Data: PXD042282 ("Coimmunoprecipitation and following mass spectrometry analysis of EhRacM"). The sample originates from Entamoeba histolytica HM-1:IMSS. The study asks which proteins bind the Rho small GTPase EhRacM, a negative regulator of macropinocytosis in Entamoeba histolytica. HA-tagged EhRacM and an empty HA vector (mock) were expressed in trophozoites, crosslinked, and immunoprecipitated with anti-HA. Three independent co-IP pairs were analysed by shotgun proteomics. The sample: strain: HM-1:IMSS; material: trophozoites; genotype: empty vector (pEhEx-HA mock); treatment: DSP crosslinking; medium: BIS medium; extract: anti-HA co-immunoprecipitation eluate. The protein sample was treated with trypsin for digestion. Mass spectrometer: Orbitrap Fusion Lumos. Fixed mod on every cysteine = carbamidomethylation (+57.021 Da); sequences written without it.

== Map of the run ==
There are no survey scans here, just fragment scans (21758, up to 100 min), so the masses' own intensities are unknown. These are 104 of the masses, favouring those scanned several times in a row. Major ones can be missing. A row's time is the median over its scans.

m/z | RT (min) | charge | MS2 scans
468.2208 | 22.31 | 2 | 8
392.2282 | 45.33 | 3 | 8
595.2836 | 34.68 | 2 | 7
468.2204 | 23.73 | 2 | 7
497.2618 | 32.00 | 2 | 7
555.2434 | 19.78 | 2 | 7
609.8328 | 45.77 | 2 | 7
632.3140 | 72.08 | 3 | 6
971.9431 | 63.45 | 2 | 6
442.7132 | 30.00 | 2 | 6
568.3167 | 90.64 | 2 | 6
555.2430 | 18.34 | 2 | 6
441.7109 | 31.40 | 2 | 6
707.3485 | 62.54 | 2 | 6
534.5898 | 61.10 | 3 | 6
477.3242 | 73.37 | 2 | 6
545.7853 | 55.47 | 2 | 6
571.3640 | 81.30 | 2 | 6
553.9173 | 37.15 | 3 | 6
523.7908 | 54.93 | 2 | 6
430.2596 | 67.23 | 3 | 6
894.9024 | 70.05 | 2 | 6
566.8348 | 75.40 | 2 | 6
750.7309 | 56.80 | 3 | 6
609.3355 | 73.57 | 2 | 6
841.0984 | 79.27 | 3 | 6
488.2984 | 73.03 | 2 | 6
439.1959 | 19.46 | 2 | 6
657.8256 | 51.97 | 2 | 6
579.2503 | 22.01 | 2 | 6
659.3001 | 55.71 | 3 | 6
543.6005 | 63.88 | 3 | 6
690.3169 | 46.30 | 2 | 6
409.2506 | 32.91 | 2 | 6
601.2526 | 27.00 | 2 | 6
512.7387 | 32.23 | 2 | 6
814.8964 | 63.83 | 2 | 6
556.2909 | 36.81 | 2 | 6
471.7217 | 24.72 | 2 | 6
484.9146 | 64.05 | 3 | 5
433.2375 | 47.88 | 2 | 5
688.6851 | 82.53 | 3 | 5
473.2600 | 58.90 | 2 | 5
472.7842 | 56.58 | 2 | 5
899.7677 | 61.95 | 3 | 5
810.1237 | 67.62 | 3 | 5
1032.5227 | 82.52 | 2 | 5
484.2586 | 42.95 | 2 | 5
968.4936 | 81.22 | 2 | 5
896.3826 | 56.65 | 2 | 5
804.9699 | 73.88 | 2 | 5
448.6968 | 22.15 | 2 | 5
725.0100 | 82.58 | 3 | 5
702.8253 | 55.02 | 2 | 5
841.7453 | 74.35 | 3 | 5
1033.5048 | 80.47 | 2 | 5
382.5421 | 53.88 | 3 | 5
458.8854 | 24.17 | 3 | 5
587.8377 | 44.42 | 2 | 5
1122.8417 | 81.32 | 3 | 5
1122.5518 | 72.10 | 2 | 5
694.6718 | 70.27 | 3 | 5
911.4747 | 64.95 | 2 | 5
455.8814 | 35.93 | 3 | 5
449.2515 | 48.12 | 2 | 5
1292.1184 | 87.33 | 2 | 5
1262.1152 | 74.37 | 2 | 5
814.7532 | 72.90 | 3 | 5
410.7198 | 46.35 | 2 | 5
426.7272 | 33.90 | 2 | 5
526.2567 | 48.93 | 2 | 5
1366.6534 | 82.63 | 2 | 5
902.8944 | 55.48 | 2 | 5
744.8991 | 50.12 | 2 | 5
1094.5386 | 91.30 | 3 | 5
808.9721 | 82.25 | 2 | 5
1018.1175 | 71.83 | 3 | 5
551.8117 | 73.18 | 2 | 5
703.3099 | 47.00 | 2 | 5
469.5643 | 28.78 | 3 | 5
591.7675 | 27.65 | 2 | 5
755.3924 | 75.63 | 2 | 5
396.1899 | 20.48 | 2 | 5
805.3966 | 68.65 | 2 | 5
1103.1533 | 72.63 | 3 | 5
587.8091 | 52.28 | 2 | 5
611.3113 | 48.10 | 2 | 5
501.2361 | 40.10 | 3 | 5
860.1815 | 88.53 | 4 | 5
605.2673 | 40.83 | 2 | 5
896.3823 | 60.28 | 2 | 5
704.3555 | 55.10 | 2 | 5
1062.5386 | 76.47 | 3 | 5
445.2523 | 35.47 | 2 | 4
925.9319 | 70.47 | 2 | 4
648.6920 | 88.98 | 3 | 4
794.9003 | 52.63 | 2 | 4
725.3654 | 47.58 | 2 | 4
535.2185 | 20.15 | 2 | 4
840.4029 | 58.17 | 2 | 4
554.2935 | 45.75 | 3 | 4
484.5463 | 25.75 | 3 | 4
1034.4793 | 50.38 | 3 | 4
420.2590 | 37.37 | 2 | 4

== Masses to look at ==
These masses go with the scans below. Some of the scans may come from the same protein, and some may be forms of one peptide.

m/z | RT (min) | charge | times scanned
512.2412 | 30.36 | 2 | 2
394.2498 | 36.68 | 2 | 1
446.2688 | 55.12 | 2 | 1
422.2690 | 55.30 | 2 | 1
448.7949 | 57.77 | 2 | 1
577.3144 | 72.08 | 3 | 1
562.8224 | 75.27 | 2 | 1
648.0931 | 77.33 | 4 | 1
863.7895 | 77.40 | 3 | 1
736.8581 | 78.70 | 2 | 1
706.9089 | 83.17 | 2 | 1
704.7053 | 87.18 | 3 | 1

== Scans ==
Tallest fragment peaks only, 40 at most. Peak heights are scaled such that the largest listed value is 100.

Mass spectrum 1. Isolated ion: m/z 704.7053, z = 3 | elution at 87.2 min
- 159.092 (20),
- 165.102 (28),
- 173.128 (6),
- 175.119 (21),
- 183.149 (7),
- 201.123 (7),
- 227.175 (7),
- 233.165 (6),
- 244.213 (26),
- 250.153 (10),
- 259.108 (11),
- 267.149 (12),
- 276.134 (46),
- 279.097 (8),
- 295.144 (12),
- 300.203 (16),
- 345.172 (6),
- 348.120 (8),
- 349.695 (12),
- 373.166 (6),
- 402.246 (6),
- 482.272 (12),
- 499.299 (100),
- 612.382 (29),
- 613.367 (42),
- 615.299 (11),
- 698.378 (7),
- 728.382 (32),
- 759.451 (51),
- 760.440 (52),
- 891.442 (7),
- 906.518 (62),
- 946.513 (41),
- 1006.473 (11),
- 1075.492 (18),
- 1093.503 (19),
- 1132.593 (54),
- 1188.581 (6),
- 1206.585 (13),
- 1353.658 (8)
Matched peaks:
m/z 175.119: y_1 +R
m/z 402.246: y_3 +LN
m/z 499.299: y_4 +P
m/z 250.153: y_4(2+)
m/z 612.382: y_5 +I
m/z 759.451: y_6 +F
m/z 906.518: y_7 +F
m/z 615.299: b_5
m/z 728.382: b_6 +I
m/z 891.442: b_7 +Y
m/z 1006.473: b_8 +D
m/z 1093.503: b_9 +S
m/z 1206.585: b_10 +I
m/z 1353.658: b_11 +F
m/z 482.272: y_4-NH3
m/z 1075.492: b_9-H2O
m/z 1188.581: b_10-H2O
m/z 173.128: SI-CO internal
m/z 201.123: SI internal
m/z 227.175: LI internal
m/z 267.149: FF-CO internal
m/z 279.097: YD internal
m/z 295.144: FF internal
ID: KEEDLIYDSIFFIPLNR
Confidence in the match: 0.99
Lower-ranked matches: none
From: Uncharacterized protein (EHI_155770, C4LWC6)
Probable second peptide in the scan: FQWWFPLVER (2+), giving b_2 276.134, y_5 613.367, y_6 760.440, y_7 946.513, y_8 1132.593

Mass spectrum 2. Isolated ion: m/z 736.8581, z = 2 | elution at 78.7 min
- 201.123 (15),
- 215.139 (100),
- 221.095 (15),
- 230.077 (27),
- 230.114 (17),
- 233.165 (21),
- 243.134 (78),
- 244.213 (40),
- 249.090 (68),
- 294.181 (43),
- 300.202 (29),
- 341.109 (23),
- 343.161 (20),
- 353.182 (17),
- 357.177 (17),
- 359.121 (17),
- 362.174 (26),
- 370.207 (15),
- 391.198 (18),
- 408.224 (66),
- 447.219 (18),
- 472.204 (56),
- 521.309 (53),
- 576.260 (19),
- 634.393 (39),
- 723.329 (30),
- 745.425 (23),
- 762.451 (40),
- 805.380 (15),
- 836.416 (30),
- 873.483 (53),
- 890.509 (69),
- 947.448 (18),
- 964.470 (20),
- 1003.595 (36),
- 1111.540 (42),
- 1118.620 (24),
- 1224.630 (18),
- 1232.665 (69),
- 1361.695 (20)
Matched peaks:
m/z 447.219: y_4
m/z 576.260: y_5 +E
m/z 723.329: y_6 +F
m/z 836.416: y_7 +L
m/z 964.470: y_8 +Q
m/z 1111.540: y_9 +F
m/z 1224.630: y_10 +L
m/z 249.090: b_2 +M(ox)T
m/z 362.174: b_3 +L
m/z 947.448: y_8-NH3
m/z 221.095: a_2
ID: M(ox)TLFQLFENGEK
Confidence in the match: 0.99
Lower-ranked matches: none
From: Dolichyl-diphosphooligosaccharide--protein glycosyltransferase 48 kDa subunit (EHI_069430, C4LWN1)

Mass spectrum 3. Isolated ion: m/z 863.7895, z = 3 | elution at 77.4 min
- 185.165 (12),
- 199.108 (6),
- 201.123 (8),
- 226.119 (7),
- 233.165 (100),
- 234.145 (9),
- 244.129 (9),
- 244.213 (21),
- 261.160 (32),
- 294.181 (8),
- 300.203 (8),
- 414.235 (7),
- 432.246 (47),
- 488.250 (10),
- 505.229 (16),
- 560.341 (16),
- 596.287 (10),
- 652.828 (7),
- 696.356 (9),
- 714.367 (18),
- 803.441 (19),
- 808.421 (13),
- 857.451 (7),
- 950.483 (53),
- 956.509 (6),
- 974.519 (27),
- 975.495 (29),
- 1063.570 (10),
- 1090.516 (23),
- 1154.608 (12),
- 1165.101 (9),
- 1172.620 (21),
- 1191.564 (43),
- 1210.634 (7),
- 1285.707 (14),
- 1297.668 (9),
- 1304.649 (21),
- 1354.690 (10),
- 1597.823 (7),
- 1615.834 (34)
Matched peaks:
m/z 234.145: y_2 +SK
m/z 432.246: y_4 +PT
m/z 560.341: y_5 +K
m/z 803.441: y_7 +GW
m/z 975.495: y_9 +GD
m/z 488.250: y_9(2+)
m/z 1090.516: y_10 +D
m/z 1191.564: y_11 +T
m/z 596.287: y_11(2+)
m/z 1304.649: y_12 +L
m/z 652.828: y_12(2+)
m/z 1615.834: y_15 +PTI
m/z 808.421: y_15(2+)
m/z 1165.101: y_21(2+)
m/z 261.160: b_2 +FI
m/z 505.229: b_4 +ED
m/z 974.519: b_8
m/z 1172.620: b_10 +PT
m/z 1285.707: b_11 +I
m/z 414.235: y_4-H2O
m/z 956.509: b_8-H2O
m/z 1154.608: b_10-H2O
m/z 1597.823: b_14-NH3
m/z 233.165: a_2
m/z 199.108: PT internal
m/z 244.129: DK internal
ID: FIEDIDKLPTILTDGDGWKPTSK
Confidence in the match: 0.99
Lower-ranked matches: none
From: Fe-hydrogenase, putative (EHI_005060, A0A8U0WQ60)

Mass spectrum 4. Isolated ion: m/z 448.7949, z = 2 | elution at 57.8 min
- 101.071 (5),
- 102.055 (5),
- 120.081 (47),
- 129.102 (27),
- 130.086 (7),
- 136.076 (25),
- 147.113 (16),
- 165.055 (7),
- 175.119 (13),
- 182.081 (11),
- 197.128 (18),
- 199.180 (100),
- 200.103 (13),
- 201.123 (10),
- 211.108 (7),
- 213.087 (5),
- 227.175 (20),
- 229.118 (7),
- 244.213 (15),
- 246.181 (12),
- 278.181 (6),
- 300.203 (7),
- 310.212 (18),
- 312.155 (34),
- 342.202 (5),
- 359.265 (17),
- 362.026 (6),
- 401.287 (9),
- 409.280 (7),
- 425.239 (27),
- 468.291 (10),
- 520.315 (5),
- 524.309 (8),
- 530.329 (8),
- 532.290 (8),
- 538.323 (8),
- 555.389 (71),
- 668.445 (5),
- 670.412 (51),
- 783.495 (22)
Matched peaks:
m/z 147.113: y_1 +K
m/z 246.181: y_2 +V
m/z 359.265: y_3 +I
m/z 555.389: y_5 +PV
m/z 670.412: y_6 +D
m/z 783.495: y_7 +L
m/z 227.175: b_2 +LL
m/z 342.202: b_3 +D
m/z 538.323: b_5 +PV
m/z 129.102: y_1-H2O
m/z 130.086: y_1-NH3
m/z 520.315: b_5-H2O
m/z 199.180: a_2
m/z 197.128: PV internal
m/z 201.123: LD-CO internal
m/z 213.087: DP internal
m/z 229.118: LD internal
m/z 310.212: PVI internal
m/z 312.155: DPV internal
m/z 409.280: PVIV internal
m/z 425.239: LDPV internal
ID: LLDPVIVK
Confidence in the match: 0.99
Lower-ranked matches: none
From: Dolichyl-diphosphooligosaccharide--protein glycosyltransferase 48 kDa subunit (EHI_069430, C4LWN1)

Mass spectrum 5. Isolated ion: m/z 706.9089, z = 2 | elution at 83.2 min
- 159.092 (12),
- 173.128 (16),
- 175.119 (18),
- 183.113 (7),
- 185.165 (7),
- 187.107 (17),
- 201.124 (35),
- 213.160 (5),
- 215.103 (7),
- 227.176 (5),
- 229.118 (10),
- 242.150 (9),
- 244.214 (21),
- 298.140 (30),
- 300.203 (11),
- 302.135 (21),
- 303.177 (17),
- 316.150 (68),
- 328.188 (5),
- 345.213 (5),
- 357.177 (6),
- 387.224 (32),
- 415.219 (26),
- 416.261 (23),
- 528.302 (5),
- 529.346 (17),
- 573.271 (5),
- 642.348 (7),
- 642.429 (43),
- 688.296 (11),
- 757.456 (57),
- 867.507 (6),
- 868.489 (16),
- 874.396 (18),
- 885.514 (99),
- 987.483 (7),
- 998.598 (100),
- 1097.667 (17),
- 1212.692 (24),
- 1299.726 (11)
Matched peaks:
m/z 175.119: y_1 +R
m/z 303.177: y_2 +Q
m/z 416.261: y_3 +L
m/z 529.346: y_4 +L
m/z 642.429: y_5 +L
m/z 757.456: y_6 +D
m/z 885.514: y_7 +Q
m/z 998.598: y_8 +L
m/z 1097.667: y_9 +V
m/z 1212.692: y_10 +D
m/z 1299.726: y_11 +S
m/z 201.124: b_2 +LS
m/z 316.150: b_3 +D
m/z 415.219: b_4 +V
m/z 528.302: b_5 +L
m/z 867.507: y_7-H2O
m/z 868.489: y_7-NH3
m/z 183.113: b_2-H2O
m/z 298.140: b_3-H2O
m/z 173.128: a_2
m/z 387.224: a_4
m/z 185.165: VL-CO internal
m/z 187.107: DV-CO internal
m/z 213.160: VL internal
m/z 215.103: DV internal
m/z 227.176: LL internal
m/z 229.118: DL internal
m/z 242.150: LQ internal
m/z 302.135: SDV internal
m/z 328.188: DVL internal
m/z 357.177: LQD internal
ID: LSDVLQDLLLQR
Confidence in the match: 0.99
Lower-ranked matches: none
From: Uncharacterized protein (EHI_155770, C4LWC6)

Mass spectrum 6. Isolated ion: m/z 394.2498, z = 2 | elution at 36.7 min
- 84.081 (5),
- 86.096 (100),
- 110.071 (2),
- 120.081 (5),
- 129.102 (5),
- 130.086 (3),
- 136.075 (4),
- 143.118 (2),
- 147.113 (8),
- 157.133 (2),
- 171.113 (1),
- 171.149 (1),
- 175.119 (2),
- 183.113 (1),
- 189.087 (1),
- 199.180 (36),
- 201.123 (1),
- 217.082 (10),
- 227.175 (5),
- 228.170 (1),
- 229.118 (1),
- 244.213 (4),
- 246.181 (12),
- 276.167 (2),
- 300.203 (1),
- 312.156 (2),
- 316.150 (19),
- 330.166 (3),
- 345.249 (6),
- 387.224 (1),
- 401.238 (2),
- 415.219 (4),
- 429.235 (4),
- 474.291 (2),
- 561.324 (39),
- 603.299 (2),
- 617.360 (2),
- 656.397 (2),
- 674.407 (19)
Matched peaks:
m/z 147.113: y_1 +K
m/z 246.181: y_2 +V
m/z 345.249: y_3 +V
m/z 474.291: y_4 +E
m/z 561.324: y_5 +S
m/z 674.407: y_6 +I
m/z 227.175: b_2 +II
m/z 129.102: y_1-H2O
m/z 130.086: y_1-NH3
m/z 228.170: y_2-H2O
m/z 656.397: y_6-H2O
m/z 199.180: a_2
m/z 183.113: IS-H2O internal
m/z 189.087: SE-CO internal
m/z 201.123: IS internal
m/z 217.082: SE internal
m/z 229.118: EV internal
m/z 312.156: ISE-H2O internal
m/z 316.150: SEV internal
m/z 330.166: ISE internal
m/z 415.219: SEVV internal
m/z 429.235: ISEV internal
m/z 84.081: Imm-K-NH3
m/z 86.096: Imm-L/I
ID: IISEVVK
Confidence in the match: 0.98
Lower-ranked matches: none
From: Fe-hydrogenase, putative (EHI_005060, A0A8U0WQ60)

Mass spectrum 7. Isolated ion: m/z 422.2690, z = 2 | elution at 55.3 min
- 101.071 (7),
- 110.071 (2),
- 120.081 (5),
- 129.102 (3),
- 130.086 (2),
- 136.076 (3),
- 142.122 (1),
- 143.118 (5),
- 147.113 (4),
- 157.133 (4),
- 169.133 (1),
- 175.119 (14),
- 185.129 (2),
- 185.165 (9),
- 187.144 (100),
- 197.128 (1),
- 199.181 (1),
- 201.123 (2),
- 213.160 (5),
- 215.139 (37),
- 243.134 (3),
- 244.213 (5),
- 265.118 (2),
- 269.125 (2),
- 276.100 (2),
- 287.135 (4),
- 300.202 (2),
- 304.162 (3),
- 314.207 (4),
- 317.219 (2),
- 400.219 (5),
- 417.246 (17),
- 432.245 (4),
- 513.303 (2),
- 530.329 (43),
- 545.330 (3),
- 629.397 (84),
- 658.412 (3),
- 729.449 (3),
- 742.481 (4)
Matched peaks:
m/z 175.119: y_1 +R
m/z 304.162: y_2 +E
m/z 417.246: y_3 +L
m/z 530.329: y_4 +I
m/z 629.397: y_5 +V
m/z 742.481: y_6 +L
m/z 215.139: b_2 +TL
m/z 314.207: b_3 +V
m/z 287.135: y_2-NH3
m/z 400.219: y_3-NH3
m/z 513.303: y_4-NH3
m/z 197.128: b_2-H2O
m/z 187.144: a_2
m/z 185.165: LV-CO internal
m/z 213.160: LV internal
m/z 243.134: LE internal
ID: TLVILER
Confidence in the match: 0.99
Lower-ranked matches: none
From: Dolichyl-diphosphooligosaccharide--protein glycosyltransferase 48 kDa subunit (EHI_069430, C4LWN1)

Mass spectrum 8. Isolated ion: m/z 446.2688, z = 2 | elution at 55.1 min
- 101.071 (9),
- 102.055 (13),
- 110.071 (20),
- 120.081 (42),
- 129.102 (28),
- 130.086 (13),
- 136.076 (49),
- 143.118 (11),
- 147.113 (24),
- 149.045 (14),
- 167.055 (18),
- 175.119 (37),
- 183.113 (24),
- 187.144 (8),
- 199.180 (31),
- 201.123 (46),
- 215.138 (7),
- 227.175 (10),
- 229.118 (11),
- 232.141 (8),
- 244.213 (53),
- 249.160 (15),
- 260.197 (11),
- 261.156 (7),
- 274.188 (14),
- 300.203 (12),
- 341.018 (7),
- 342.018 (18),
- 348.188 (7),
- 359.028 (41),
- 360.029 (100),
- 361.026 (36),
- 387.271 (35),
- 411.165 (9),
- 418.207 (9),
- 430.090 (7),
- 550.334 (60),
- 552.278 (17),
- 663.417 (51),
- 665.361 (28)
Matched peaks:
m/z 147.113: y_1 +K
m/z 261.156: y_3 +GG
m/z 348.188: y_4 +S
m/z 552.278: y_6 +GF
m/z 665.361: y_7 +I
m/z 227.175: b_2 +II
m/z 129.102: y_1-H2O
m/z 130.086: y_1-NH3
m/z 199.180: a_2
m/z 120.081: Imm-F
ID: IIIGFSGGK
Confidence in the match: 0.90
Lower-ranked matches: EVLYIVR [0.05]
The fragments do not clearly separate these candidates.
From: tRNA(Ile)-lysidine/2-thiocytidine synthase N-terminal domain-containing protein (EHI_000620, C4LZB3)

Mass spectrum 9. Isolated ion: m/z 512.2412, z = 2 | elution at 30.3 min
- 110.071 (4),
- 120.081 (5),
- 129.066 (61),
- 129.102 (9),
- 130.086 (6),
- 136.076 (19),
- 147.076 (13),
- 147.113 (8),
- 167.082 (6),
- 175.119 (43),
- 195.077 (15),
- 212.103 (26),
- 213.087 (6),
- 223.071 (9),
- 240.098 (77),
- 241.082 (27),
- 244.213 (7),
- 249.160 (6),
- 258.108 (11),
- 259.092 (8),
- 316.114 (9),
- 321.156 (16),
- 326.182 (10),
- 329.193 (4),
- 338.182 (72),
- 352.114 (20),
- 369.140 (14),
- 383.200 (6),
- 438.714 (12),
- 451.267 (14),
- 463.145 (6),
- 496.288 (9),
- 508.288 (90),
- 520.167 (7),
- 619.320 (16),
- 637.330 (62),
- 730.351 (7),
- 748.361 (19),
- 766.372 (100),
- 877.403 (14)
Matched peaks:
m/z 175.119: y_1 +R
m/z 338.182: y_2 +Y
m/z 451.267: y_3 +I
m/z 508.288: y_4 +G
m/z 637.330: y_5 +E
m/z 766.372: y_6 +E
m/z 258.108: b_2 +EQ
m/z 321.156: y_2-NH3
m/z 619.320: y_5-H2O
m/z 748.361: y_6-H2O
m/z 877.403: y_7-NH3
m/z 438.714: y_7-H2O(2+)
m/z 240.098: b_2-H2O
m/z 241.082: b_2-NH3
m/z 369.140: b_3-H2O
m/z 259.092: EE internal
m/z 316.114: EEG internal
m/z 136.076: Imm-Y
ID: EQEEGIYR
Confidence in the match: 0.99
Lower-ranked matches: none
From: Fe-hydrogenase, putative (EHI_005060, A0A8U0WQ60)

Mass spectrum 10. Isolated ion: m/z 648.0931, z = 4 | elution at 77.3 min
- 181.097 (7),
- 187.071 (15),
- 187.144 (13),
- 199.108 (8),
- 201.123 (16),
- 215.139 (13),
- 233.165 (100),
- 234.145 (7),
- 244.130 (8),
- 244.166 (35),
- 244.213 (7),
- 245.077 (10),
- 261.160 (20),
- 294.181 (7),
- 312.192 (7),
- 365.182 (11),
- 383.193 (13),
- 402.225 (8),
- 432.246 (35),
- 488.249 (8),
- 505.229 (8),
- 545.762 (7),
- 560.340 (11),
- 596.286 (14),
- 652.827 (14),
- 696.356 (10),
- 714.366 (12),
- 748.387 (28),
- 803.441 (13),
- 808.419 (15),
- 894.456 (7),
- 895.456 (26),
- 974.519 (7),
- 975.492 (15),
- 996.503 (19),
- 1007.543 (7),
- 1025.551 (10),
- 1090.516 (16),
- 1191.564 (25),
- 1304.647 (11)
The same neutral mass as scan 3, in a different charge state and at about the same time. Shared peaks include that scan's y_9, y_9(2+), y_10, y_11, y_11(2+), y_12, y_12(2+) and y_15(2+).
Matched peaks:
m/z 234.145: y_2 +SK
m/z 432.246: y_4 +PT
m/z 560.340: y_5 +K
m/z 803.441: y_7 +GW
m/z 402.225: y_7(2+)
m/z 975.492: y_9 +GD
m/z 488.249: y_9(2+)
m/z 1090.516: y_10 +D
m/z 545.762: y_10(2+)
m/z 1191.564: y_11 +T
m/z 596.286: y_11(2+)
m/z 1304.647: y_12 +L
m/z 652.827: y_12(2+)
m/z 808.419: y_15(2+) +PTI
m/z 261.160: b_2 +FI
m/z 505.229: b_4 +ED
m/z 974.519: b_8
m/z 233.165: a_2
m/z 181.097: PT-H2O internal
m/z 187.144: TI-CO internal
m/z 199.108: PT internal
m/z 215.139: TI internal
m/z 244.130: DK internal
m/z 245.077: ED internal
m/z 294.181: LPT-H2O internal
m/z 312.192: LPT internal
ID: FIEDIDKLPTILTDGDGWKPTSK
Confidence in the match: 0.99
Lower-ranked matches: none
From: Fe-hydrogenase, putative (EHI_005060, A0A8U0WQ60)

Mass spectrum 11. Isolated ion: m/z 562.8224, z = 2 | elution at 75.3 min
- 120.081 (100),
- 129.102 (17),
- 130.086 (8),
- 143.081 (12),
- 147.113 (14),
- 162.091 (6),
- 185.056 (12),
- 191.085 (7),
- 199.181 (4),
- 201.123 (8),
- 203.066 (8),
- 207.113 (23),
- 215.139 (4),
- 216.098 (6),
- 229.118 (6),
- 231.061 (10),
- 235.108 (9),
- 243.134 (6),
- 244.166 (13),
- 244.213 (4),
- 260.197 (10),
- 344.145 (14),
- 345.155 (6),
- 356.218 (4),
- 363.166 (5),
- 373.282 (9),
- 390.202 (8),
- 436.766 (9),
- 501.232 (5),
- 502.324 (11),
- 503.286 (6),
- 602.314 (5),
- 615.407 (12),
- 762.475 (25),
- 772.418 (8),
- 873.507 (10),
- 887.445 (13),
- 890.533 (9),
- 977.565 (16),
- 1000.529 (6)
Matched peaks:
m/z 147.113: y_1 +K
m/z 260.197: y_2 +L
m/z 373.282: y_3 +L
m/z 502.324: y_4 +E
m/z 615.407: y_5 +I
m/z 762.475: y_6 +F
m/z 890.533: y_7 +Q
m/z 977.565: y_8 +S
m/z 235.108: b_2 +FS
m/z 363.166: b_3 +Q
m/z 129.102: y_1-H2O
m/z 130.086: y_1-NH3
m/z 873.507: y_7-NH3
m/z 436.766: y_7-H2O(2+)
m/z 345.155: b_3-H2O
m/z 207.113: a_2
m/z 215.139: IE-CO internal
m/z 216.098: SQ internal
m/z 243.134: IE internal
m/z 356.218: IEL internal
m/z 390.202: FIE internal
m/z 503.286: FIEL internal
m/z 120.081: Imm-F
ID: FSQFIELLK
Confidence in the match: 0.99
Lower-ranked matches: none
From: Dolichyl-diphosphooligosaccharide--protein glycosyltransferase 48 kDa subunit (EHI_069430, C4LWN1)

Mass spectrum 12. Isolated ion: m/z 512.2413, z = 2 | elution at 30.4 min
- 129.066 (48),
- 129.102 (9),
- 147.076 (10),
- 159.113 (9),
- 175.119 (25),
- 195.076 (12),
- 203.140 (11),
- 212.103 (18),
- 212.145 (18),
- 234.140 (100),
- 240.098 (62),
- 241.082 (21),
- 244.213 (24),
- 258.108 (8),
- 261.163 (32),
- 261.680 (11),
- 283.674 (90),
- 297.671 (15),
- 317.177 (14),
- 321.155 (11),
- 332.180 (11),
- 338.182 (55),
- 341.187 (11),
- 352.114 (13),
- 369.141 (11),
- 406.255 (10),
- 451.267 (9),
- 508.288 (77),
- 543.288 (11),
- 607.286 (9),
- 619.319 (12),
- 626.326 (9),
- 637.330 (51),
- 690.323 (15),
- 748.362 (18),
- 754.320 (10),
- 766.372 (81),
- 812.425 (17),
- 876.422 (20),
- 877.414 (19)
Same precursor as scan 9 and at about the same time. The peaks in common include scan 9's b_2, y_1, y_2, y_3, y_4, y_5 and y_6.
Matched peaks:
m/z 175.119: y_1 +R
m/z 338.182: y_2 +Y
m/z 451.267: y_3 +I
m/z 508.288: y_4 +G
m/z 637.330: y_5 +E
m/z 766.372: y_6 +E
m/z 258.108: b_2 +EQ
m/z 321.155: y_2-NH3
m/z 619.319: y_5-H2O
m/z 748.362: y_6-H2O
m/z 876.422: y_7-H2O
m/z 240.098: b_2-H2O
m/z 241.082: b_2-NH3
m/z 369.141: b_3-H2O
ID: EQEEGIYR
Confidence in the match: 0.99
Lower-ranked matches: none
From: Fe-hydrogenase, putative (EHI_005060, A0A8U0WQ60)

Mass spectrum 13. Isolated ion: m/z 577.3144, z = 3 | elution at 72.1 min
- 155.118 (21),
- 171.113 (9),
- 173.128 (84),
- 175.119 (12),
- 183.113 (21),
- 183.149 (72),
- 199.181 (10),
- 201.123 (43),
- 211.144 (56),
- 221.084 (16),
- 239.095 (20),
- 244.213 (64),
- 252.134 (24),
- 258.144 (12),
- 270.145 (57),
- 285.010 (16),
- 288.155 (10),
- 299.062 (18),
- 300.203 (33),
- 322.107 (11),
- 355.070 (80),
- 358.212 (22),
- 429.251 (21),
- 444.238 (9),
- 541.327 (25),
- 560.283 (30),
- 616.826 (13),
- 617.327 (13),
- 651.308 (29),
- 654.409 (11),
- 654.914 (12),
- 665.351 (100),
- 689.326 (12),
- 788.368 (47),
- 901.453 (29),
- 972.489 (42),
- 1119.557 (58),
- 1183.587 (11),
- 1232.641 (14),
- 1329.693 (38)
Matched peaks:
m/z 651.308: y_5
m/z 788.368: y_6 +H
m/z 901.453: y_7 +L
m/z 972.489: y_8 +A
m/z 1119.557: y_9 +F
m/z 560.283: y_9(2+)
m/z 1232.641: y_10 +L
m/z 616.826: y_10(2+)
m/z 1329.693: y_11 +P
m/z 665.351: y_11(2+)
m/z 201.123: b_2 +LS
m/z 288.155: b_3 +S
m/z 258.144: y_2-H2O
m/z 183.113: b_2-H2O
m/z 270.145: b_3-H2O
m/z 173.128: a_2
m/z 183.149: IP-CO internal
m/z 211.144: IP internal
m/z 358.212: PLF internal
m/z 429.251: PLFA internal
m/z 617.327: y_10(2+) M+1
ID: LSSIPLFALHNNFEK
Confidence in the match: 0.99
Lower-ranked matches: none
From: Cleavage and polyadenylation specificity factor subunit 5 (EHI_077110, C4M2T1)

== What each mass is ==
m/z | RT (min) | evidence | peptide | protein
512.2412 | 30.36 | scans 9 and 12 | EQEEGIYR | Fe-hydrogenase, putative (A0A8U0WQ60)
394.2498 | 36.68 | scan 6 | IISEVVK | Fe-hydrogenase, putative (A0A8U0WQ60)
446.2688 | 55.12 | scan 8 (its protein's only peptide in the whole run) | IIIGFSGGK | tRNA(Ile)-lysidine/2-thiocytidine synthase N-terminal domain-containing protein (C4LZB3) (rests on one peptide)
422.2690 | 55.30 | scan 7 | TLVILER | Dolichyl-diphosphooligosaccharide--protein glycosyltransferase 48 kDa subunit (C4LWN1)
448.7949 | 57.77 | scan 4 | LLDPVIVK | Dolichyl-diphosphooligosaccharide--protein glycosyltransferase 48 kDa subunit (C4LWN1)
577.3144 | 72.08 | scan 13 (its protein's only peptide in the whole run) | LSSIPLFALHNNFEK | Cleavage and polyadenylation specificity factor subunit 5 (C4M2T1) (rests on one peptide)
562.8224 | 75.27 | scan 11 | FSQFIELLK | Dolichyl-diphosphooligosaccharide--protein glycosyltransferase 48 kDa subunit (C4LWN1)
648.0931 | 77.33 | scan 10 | FIEDIDKLPTILTDGDGWKPTSK | Fe-hydrogenase, putative (A0A8U0WQ60)
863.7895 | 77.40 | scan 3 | FIEDIDKLPTILTDGDGWKPTSK | Fe-hydrogenase, putative (A0A8U0WQ60)
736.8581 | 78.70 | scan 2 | M(ox)TLFQLFENGEK | Dolichyl-diphosphooligosaccharide--protein glycosyltransferase 48 kDa subunit (C4LWN1)
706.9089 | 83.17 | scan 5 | LSDVLQDLLLQR | Uncharacterized protein (C4LWC6)
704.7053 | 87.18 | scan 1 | KEEDLIYDSIFFIPLNR | Uncharacterized protein (C4LWC6)

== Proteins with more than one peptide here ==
- Scans 1 and 5: 2 peptides of Uncharacterized protein (EHI_155770, C4LWC6). These scans cover residues 180-191 and 302-318 of its 706 residues.
- Scans 2, 4, 7 and 11: 4 peptides of Dolichyl-diphosphooligosaccharide--protein glycosyltransferase 48 kDa subunit (EHI_069430, C4LWN1). These scans cover residues 17-23, 30-38, 50-61 and 316-323 of its 416 residues.
- Scans 3, 6, 9, 10 and 12: 3 peptides of Fe-hydrogenase, putative (EHI_005060, A0A8U0WQ60). These scans cover residues 12-18, 25-47 and 53-60 of its 504 residues.